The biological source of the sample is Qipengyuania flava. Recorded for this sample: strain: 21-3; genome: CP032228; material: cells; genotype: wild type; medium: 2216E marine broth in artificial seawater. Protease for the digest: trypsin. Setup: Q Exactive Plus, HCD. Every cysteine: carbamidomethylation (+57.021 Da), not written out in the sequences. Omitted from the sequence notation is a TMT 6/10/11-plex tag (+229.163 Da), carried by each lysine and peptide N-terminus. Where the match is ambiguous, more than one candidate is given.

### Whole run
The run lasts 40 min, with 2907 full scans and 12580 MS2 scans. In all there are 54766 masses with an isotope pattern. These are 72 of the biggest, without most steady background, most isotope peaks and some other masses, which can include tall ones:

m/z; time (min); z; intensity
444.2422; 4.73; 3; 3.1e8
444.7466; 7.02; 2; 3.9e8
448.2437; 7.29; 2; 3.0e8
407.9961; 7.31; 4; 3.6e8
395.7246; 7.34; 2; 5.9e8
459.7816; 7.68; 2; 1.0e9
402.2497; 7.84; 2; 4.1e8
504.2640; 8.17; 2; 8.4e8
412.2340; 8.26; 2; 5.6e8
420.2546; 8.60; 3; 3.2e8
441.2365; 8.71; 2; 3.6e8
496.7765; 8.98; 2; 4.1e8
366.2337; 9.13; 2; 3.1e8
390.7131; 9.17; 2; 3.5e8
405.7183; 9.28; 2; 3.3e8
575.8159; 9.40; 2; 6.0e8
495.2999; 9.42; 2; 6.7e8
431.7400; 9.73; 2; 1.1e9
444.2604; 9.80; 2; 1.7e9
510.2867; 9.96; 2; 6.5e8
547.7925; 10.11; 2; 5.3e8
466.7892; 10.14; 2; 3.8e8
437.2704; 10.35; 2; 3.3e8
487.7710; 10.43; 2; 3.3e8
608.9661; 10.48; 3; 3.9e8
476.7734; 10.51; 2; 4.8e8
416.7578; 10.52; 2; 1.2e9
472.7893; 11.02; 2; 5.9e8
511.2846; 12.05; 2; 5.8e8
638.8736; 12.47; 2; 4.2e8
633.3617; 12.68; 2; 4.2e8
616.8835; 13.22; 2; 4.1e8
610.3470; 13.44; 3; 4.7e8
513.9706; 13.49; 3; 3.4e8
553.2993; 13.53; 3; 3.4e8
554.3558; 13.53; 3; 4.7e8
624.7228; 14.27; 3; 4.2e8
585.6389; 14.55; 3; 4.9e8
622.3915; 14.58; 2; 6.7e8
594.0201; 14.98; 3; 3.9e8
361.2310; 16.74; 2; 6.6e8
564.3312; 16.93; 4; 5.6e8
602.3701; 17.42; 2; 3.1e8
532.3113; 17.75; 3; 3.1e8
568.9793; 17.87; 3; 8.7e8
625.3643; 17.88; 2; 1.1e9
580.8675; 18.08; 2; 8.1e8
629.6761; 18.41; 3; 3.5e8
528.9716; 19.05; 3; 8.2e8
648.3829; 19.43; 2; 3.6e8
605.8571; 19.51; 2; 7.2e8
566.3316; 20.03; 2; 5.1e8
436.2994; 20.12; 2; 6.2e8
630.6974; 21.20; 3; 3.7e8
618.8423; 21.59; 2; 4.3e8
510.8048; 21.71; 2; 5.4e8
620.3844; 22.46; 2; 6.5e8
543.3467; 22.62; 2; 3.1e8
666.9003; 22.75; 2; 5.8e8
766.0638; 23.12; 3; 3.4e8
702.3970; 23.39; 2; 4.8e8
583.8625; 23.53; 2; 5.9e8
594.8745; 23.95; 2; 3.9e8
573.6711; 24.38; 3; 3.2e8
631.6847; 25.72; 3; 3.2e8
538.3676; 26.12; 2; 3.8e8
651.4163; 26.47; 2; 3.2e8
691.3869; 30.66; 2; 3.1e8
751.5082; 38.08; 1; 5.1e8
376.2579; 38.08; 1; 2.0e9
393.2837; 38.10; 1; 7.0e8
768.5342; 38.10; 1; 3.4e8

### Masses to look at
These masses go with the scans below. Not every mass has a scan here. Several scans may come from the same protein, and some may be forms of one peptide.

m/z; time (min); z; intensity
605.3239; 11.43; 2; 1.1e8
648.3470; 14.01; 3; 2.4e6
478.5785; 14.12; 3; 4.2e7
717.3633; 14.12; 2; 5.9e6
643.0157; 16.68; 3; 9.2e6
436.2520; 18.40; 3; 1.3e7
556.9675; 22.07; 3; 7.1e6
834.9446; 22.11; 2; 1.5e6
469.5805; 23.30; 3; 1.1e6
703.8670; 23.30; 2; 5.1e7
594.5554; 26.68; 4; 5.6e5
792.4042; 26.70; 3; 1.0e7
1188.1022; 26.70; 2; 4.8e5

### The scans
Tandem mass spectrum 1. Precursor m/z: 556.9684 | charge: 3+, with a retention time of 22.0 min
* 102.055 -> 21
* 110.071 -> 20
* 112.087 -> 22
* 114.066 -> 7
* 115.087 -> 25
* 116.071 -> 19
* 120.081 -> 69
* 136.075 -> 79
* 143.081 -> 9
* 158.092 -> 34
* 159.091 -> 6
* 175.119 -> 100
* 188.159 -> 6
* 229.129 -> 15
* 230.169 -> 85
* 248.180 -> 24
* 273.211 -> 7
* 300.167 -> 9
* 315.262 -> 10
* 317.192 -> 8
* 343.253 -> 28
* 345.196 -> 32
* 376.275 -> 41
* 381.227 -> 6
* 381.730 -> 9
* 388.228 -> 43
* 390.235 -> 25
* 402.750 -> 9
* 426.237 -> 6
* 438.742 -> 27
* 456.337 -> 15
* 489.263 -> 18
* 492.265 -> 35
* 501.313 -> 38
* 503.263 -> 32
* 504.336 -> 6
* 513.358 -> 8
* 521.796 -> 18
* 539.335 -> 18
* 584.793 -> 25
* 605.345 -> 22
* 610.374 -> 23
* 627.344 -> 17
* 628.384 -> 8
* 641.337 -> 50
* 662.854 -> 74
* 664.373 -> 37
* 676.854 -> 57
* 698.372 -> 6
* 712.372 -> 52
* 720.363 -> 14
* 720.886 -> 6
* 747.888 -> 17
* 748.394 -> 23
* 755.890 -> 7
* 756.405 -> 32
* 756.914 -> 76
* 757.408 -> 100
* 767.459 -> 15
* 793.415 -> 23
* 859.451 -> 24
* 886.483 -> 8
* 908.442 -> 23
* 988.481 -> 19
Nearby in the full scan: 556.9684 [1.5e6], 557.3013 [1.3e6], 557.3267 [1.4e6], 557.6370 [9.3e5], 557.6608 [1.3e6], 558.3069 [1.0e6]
Possible peptides:
1) DFLRDEYLAAAR: almost certain, 99%
Source protein: DUF885 domain-containing protein (EKJ_08850, A0A3T1CGI3, Qipengyuania flava)
Annotated peaks: y_1 175.119 | intact tag 230.169 | imm. Y 136.075 | y_11++ 662.854 | imm. F 120.081 | b_9++ 676.854 | b_10++ 712.372 | b_8++ 641.337 | y_4 388.228 | y_5 501.313 | y_6 664.373 | b_2 492.265 | y_1-NH3 158.092 | b_6++ 503.263 | b_1 345.196 | b_5++ 438.742 | AA-CO internal 115.087 | b_7++ 584.793 | b_5-NH3 859.451 | y_7 793.415 | b_11++ M+1 748.394 | y_8 908.442 | b_3 605.345 | imm. R-NH3 112.087 | imm. E 102.055 | b_6-NH3 988.481 | b_11++ 747.888 | y_2-NH3 229.129 | y_3-NH3 300.167 | AA internal 143.081 | y_3 317.192 | b_4++ 381.227
Likely interfering peptide: LLGDRFEAYK/3 at m/z 557.33, with y_1 376.275 | b_2 456.337 | b_3 513.358 | y_2 539.335 | y_3 610.374 | b_4 628.384 | y_5 886.483

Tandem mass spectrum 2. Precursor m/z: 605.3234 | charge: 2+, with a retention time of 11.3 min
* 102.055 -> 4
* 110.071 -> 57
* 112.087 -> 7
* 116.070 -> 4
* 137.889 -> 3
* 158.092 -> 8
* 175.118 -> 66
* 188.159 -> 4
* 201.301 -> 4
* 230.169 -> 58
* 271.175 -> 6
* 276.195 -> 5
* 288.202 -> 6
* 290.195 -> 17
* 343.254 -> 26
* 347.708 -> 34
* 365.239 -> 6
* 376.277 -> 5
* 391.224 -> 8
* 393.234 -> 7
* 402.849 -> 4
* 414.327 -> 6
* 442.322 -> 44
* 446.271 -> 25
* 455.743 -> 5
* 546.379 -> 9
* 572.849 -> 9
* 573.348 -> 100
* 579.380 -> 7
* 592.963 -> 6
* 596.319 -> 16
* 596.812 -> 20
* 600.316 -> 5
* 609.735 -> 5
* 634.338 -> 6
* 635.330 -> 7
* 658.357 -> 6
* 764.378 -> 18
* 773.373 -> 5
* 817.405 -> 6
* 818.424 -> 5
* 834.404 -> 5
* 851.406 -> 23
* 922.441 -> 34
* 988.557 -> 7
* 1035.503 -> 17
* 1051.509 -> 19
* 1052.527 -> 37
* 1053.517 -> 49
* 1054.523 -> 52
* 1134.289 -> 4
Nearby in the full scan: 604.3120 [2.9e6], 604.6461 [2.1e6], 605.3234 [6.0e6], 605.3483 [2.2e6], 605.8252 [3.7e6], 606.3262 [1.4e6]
Possible peptides:
1) YNQESALR: almost certain, 99%
Source protein: DUF885 domain-containing protein (EKJ_08850, A0A3T1CGI3, Qipengyuania flava)
Annotated peaks: y_1 175.118 | intact tag 230.169 | b_6 922.441 | y_4 446.271 | b_5 851.406 | p-NH3++ 596.812 | b_4 764.378 | p-H2O++ 596.319 | y_1-NH3 158.092 | b_1 393.234 | imm. R-NH3 112.087 | b_3 635.330 | a_1 365.239 | y_2-NH3 271.175 | y_7 817.405 | y_2 288.202 | imm. E 102.055

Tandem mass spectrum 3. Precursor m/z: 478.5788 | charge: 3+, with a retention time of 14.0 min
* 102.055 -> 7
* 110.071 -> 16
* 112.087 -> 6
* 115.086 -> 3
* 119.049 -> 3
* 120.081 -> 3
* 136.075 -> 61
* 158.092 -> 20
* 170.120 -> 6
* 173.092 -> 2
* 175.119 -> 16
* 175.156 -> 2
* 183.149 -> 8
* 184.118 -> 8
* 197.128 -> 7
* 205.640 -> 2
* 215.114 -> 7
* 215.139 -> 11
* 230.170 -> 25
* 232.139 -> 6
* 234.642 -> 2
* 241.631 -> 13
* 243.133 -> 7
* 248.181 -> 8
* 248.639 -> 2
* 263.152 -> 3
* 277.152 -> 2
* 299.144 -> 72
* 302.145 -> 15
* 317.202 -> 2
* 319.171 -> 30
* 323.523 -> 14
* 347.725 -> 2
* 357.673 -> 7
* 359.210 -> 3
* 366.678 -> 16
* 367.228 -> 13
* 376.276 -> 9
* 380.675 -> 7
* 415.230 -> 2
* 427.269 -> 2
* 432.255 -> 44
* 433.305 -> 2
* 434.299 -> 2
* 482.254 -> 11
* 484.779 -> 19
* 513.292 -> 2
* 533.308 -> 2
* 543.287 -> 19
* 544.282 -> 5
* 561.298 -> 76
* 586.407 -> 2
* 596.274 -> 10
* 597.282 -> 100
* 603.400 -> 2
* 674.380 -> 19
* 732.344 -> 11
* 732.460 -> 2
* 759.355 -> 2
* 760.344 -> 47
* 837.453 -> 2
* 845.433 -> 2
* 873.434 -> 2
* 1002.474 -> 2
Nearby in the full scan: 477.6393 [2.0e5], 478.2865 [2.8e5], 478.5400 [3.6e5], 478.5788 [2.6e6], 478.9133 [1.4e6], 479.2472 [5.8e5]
Possible peptides:
1) HDDYIEISGR: almost certain, 99%
Source protein: DUF885 domain-containing protein (EKJ_08850, A0A3T1CGI3, Qipengyuania flava)
Annotated peaks: b_3 597.282 | y_5 561.298 | b_3++ 299.144 | imm. Y 136.075 | b_4 760.344 | y_4 432.255 | y_3 319.171 | intact tag 230.170 | y_1-NH3 158.092 | y_5-H2O 543.287 | y_6 674.380 | y_1 175.119 | imm. H 110.071 | y_3-NH3 302.145 | b_2++ 241.631 | b_1 367.228 | b_2 482.254 | IE-CO internal 215.139 | b_1++ 184.118 | y_2-NH3 215.114 | b_4++ 380.675 | IE internal 243.133 | imm. E 102.055 | y_2 232.139 | imm. R-NH3 112.087 | a_5 845.433 | b_5 873.434 | y_4-NH3 415.230 | b_6 1002.474 | YI internal 277.152

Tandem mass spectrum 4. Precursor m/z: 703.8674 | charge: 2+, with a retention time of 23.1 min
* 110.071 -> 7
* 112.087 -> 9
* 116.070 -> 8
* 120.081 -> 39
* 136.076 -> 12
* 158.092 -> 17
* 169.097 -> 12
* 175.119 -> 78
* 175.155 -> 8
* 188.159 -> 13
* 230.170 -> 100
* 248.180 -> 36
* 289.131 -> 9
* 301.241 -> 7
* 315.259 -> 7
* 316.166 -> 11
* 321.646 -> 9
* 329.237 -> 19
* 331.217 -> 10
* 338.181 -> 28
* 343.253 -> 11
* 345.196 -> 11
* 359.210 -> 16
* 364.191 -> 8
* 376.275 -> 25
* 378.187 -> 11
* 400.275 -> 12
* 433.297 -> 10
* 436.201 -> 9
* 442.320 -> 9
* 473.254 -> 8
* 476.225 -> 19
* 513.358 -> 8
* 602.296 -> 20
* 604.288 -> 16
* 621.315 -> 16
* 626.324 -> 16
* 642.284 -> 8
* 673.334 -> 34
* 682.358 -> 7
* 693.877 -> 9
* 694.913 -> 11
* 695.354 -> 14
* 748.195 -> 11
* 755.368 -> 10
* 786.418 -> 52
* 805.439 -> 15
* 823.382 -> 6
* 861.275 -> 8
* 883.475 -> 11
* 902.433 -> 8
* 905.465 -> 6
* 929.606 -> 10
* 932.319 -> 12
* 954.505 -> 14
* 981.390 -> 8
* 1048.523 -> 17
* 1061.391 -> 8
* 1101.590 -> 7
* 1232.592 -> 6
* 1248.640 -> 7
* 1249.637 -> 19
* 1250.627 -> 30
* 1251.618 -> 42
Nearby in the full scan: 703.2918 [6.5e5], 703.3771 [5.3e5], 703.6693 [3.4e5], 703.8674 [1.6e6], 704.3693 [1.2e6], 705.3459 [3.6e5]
Possible peptides:
1) ENEALPAFMR: almost certain, 99%
Source protein: DUF885 domain-containing protein (EKJ_08850, A0A3T1CGI3, Qipengyuania flava)
Annotated peaks: intact tag 230.170 | y_1 175.119 | b_5 786.418 | imm. F 120.081 | b_4 673.334 | b_3 602.296 | y_9 1048.523 | y_1-NH3 158.092 | b_1 359.210 | y_5-NH3 604.288 | y_5 621.315 | y_7 805.439 | b_7 954.505 | p-NH3++ 695.354 | PAF internal 316.166 | b_6 883.475 | a_1 331.217 | y_2-NH3 289.131 | imm. R-NH3 112.087 | y_3-NH3 436.201 | b_2 473.254
Likely interfering peptide: HDCIFLICDDCGK/3 at m/z 704.34, with y_1 376.275 | y_2 433.297 | b_3 642.284 | b_4 755.368 | y_5 823.382 | b_5 902.433

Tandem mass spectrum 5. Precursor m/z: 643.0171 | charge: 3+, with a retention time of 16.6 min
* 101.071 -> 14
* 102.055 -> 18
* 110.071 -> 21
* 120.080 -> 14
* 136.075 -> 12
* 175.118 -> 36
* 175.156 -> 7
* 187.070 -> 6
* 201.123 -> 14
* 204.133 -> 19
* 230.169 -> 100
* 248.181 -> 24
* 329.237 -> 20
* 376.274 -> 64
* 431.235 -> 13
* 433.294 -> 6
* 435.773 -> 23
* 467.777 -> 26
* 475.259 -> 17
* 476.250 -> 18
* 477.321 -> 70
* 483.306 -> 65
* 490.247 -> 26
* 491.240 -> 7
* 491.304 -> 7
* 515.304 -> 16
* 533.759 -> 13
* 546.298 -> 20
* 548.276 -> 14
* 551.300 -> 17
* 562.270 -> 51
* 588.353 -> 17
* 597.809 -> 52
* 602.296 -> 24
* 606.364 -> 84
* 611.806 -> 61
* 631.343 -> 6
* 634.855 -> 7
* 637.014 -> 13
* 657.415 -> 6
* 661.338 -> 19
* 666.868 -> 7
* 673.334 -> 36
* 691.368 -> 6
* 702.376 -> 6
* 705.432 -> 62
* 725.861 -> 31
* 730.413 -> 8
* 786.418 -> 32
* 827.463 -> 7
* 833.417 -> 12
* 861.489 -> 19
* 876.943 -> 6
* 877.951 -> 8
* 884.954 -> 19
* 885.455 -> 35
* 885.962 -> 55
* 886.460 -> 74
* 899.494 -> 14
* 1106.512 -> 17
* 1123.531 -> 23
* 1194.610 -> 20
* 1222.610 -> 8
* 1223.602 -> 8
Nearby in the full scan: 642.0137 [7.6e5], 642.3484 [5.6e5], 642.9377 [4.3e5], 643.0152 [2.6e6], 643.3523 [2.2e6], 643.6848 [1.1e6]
Possible peptides:
1) FREGMESGVVETK: almost certain, 99%
Source protein: DUF885 domain-containing protein (EKJ_08850, A0A3T1CGI3, Qipengyuania flava)
Annotated peaks: intact tag 230.169 | y_3 606.364 | y_2 477.321 | y_1 376.274 | y_4 705.432 | b_9++ 611.806 | b_8++ 562.270 | b_11++ 725.861 | b_6++ 490.247 | b_8 1123.531 | a_9 1194.610 | b_10++ 661.338 | imm. E 102.055 | b_8-NH3 1106.512 | y_3-H2O 588.353 | imm. F 120.080 | p-H2O+++ 637.014 | b_7++ 533.759 | b_5-NH3 833.417 | b_9 1222.610 | b_4-NH3 702.376

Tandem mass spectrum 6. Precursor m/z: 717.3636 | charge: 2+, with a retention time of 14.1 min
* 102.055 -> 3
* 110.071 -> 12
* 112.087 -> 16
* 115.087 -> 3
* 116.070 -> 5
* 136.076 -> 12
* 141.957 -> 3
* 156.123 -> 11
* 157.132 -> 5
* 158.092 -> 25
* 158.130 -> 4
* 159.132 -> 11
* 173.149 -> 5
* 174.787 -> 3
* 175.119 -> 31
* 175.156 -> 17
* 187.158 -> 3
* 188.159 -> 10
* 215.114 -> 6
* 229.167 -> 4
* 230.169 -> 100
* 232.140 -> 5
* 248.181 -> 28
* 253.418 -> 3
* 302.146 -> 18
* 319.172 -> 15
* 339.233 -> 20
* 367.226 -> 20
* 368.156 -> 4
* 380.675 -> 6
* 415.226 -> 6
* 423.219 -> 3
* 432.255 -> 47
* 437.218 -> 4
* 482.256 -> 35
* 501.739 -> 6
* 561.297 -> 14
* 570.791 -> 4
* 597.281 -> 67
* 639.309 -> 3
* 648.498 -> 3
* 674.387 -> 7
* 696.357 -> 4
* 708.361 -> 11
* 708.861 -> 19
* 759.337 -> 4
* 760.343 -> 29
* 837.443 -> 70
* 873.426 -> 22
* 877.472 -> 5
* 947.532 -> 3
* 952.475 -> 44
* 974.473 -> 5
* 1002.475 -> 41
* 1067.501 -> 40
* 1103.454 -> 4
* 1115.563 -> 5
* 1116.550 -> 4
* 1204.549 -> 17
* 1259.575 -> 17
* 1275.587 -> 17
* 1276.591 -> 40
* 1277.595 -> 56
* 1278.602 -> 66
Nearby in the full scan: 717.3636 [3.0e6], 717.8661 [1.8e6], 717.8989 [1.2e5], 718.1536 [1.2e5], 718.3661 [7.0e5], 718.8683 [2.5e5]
Same neutral mass as scan 3, in a different charge state and at about the same time. Shared peaks include that scan's b_5, b_6, y_1, y_2, y_3, y_4, y_5 and y_6.
Possible peptides:
1) HDDYIEISGR: almost certain, 99%
Source protein: DUF885 domain-containing protein (EKJ_08850, A0A3T1CGI3, Qipengyuania flava)
Annotated peaks: intact tag 230.169 | y_7 837.443 | b_3 597.281 | y_4 432.255 | y_8 952.475 | b_6 1002.475 | y_9 1067.501 | b_2 482.256 | y_1 175.119 | b_4 760.343 | y_1-NH3 158.092 | b_5 873.426 | b_1 367.226 | a_1 339.233 | p-H2O++ M+1 708.861 | y_3-NH3 302.146 | imm. R-NH3 112.087 | y_3 319.172 | y_5 561.297 | imm. Y 136.076 | imm. H 110.071 | p-H2O++ 708.361 | y_6 674.387 | b_6++ 501.739 | y_4-NH3 415.226 | y_2-NH3 215.114 | y_2 232.140 | b_7 1115.563 | a_6 974.473 | b_5++ 437.218 | imm. E 102.055

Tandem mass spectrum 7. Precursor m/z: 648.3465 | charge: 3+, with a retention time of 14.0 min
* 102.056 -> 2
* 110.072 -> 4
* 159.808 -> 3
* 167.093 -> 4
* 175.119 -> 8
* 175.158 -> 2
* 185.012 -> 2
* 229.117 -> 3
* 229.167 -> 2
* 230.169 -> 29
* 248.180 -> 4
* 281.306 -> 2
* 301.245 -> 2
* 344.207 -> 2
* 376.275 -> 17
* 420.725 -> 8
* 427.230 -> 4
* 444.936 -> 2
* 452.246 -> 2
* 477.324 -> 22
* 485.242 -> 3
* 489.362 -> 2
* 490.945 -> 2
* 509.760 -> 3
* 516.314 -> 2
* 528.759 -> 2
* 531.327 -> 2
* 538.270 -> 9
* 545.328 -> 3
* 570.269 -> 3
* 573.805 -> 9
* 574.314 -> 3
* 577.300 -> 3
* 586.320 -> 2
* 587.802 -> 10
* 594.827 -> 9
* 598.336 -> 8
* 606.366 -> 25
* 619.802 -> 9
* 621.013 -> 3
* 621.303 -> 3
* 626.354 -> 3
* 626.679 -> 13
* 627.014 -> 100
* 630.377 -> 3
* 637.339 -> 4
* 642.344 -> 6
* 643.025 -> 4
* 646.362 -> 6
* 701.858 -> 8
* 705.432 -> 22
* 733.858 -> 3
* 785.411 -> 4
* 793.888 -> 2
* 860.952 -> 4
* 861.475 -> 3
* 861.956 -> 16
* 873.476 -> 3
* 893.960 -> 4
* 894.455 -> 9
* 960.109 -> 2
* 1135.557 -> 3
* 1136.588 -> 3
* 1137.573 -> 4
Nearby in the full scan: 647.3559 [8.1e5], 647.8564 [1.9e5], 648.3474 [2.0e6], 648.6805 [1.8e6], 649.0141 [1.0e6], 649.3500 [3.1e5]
Compared with scan 5, the neutral mass is about 15.99 Da heavier. Recurring here: that scan's y_1, y_2, y_3 and y_4. Shifted by that mass, divided by the ion's charge: that scan's b_8++ to 570.269, b_9++ to 619.802, b_11++ to 733.858.
Possible peptides:
1) FREGM[+15.9949]ESGVVETK: highly likely, 90%
Source protein: DUF885 domain-containing protein (EKJ_08850, A0A3T1CGI3, Qipengyuania flava)
Annotated peaks: p-CH4SO+++ 627.014 | intact tag 230.169 | y_3 606.366 | y_2 477.324 | y_4 705.432 | y_1 376.275 | b_9++ 619.802 | p-H2O+++ 642.344 | b_8++ 570.269 | b_11++ 733.858 | imm. E 102.056 | b_2-NH3 516.314

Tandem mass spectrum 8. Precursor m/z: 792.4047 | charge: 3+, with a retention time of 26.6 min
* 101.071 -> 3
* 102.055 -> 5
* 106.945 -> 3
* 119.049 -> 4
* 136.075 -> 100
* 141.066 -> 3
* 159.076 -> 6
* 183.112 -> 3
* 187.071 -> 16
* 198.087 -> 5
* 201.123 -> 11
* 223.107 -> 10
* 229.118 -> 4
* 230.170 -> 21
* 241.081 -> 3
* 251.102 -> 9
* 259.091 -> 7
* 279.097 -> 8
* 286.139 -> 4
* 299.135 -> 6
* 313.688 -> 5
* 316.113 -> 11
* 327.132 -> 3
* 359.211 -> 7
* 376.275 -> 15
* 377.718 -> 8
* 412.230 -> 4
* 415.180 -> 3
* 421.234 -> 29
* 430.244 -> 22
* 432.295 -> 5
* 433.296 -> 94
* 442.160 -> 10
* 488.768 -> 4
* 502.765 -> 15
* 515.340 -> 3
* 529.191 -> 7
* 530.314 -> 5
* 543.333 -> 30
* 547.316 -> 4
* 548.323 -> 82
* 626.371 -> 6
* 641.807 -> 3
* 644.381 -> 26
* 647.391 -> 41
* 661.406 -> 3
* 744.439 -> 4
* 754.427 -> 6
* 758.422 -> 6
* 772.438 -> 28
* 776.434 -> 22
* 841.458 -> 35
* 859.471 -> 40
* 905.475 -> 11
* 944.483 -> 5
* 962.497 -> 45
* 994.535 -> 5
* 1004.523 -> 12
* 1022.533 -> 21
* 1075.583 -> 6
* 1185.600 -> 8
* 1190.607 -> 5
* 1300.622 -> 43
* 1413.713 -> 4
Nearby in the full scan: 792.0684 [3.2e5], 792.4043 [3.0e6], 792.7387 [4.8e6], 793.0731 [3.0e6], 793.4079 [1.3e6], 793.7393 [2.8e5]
Possible peptides:
1) EALTQSYYDIGEEVDGK: almost certain, 99%
Source protein: DUF885 domain-containing protein (EKJ_08850, A0A3T1CGI3, Qipengyuania flava)
Annotated peaks: imm. Y 136.075 | y_2 433.296 | y_3 548.323 | y_7 962.497 | b_9 1300.622 | y_4 647.391 | b_6 859.471 | b_6-H2O 841.458 | b_3 543.333 | b_5 772.438 | b_4 644.381 | b_2 430.244 | y_5 776.434 | b_7 1022.533 | intact tag 230.170 | GE internal 187.071 | y_1 376.275 | b_7-H2O 1004.523 | GEE internal 316.113 | y_6 905.475 | DI-CO internal 201.123 | SY-CO internal 223.107 | YYD internal 442.160 | SY internal 251.102 | YD internal 279.097 | b_8 1185.600 | SYYD internal 529.191 | b_1 359.211 | EE internal 259.091 | y_5-H2O 758.422 | GE-CO internal 159.076 | b_4-H2O 626.371 | y_8 1075.583 | b_5-H2O 754.427 | y_7-H2O 944.483 | y_3-H2O 530.314 | y_9 1190.607 | a_7 994.535 | imm. E 102.055 | DI internal 229.118 | DIG internal 286.139 | b_10 1413.713 | a_5 744.439 | EE-H2O internal 241.081 | DIGE internal 415.180 | a_3 515.340 | YY internal 327.132 | imm. Q 101.071

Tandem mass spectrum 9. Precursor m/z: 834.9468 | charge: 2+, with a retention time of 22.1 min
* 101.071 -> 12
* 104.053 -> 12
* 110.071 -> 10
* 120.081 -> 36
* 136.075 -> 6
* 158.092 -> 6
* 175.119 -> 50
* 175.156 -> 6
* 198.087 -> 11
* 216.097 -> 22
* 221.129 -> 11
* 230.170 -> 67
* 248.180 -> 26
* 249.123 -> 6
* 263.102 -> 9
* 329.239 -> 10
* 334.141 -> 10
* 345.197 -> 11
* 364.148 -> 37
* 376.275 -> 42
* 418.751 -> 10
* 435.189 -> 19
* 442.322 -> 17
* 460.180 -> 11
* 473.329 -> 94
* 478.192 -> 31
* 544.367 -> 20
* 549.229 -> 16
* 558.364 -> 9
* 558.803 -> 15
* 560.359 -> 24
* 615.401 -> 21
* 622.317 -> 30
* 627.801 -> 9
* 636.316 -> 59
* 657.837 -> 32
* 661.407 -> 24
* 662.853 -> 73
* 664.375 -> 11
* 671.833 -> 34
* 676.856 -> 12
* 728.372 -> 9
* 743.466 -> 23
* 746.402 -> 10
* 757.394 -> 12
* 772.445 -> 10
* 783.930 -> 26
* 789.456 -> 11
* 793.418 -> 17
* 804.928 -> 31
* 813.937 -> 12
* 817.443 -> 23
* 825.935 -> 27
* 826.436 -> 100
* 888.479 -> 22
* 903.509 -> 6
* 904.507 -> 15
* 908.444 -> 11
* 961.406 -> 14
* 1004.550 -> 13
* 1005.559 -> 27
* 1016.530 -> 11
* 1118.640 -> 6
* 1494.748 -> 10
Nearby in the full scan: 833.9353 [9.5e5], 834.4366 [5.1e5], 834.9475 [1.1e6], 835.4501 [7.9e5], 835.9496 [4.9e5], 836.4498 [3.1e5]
Same neutral mass as scan 1, in a different charge state and at about the same time. Shared peaks include that scan's b_1, b_9++, y_1, y_6, y_7, y_8 and y_11++.
Possible peptides:
1) DFLRDEYLAAAR: almost certain, 99%
Source protein: DUF885 domain-containing protein (EKJ_08850, A0A3T1CGI3, Qipengyuania flava)
Annotated peaks: p-NH3++ 826.436 | y_11++ 662.853 | intact tag 230.170 | y_1 175.119 | imm. F 120.081 | p-H2O++ 825.935 | y_7 793.418 | b_9++ 676.856 | y_6 664.375 | y_8 908.444 | b_1 345.197 | y_1-NH3 158.092 | imm. Y 136.075

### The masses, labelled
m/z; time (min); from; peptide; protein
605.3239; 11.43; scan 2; YNQESALR; DUF885 domain-containing protein (A0A3T1CGI3)
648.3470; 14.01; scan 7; FREGM[+15.9949]ESGVVETK; DUF885 domain-containing protein (A0A3T1CGI3)
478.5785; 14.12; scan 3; HDDYIEISGR; DUF885 domain-containing protein (A0A3T1CGI3)
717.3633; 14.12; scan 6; HDDYIEISGR; DUF885 domain-containing protein (A0A3T1CGI3)
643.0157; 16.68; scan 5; FREGMESGVVETK; DUF885 domain-containing protein (A0A3T1CGI3)
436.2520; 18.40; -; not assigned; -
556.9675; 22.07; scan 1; DFLRDEYLAAAR; DUF885 domain-containing protein (A0A3T1CGI3)
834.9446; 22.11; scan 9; DFLRDEYLAAAR; DUF885 domain-containing protein (A0A3T1CGI3)
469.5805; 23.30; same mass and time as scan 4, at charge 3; ENEALPAFMR; DUF885 domain-containing protein (A0A3T1CGI3)
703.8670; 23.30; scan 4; ENEALPAFMR; DUF885 domain-containing protein (A0A3T1CGI3)
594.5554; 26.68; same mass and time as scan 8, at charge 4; EALTQSYYDIGEEVDGK; DUF885 domain-containing protein (A0A3T1CGI3)
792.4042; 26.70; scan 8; EALTQSYYDIGEEVDGK; DUF885 domain-containing protein (A0A3T1CGI3)
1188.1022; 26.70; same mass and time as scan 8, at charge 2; EALTQSYYDIGEEVDGK; DUF885 domain-containing protein (A0A3T1CGI3)

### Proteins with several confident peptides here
- Scans 1, 2, 3, 4, 5, 6, 7, 8 and 9: 6 peptides of DUF885 domain-containing protein (EKJ_08850, A0A3T1CGI3, Qipengyuania flava). These scans cover residues 119-126, 176-185, 190-202, 264-275, 354-370 and 450-459 of its 607 residues.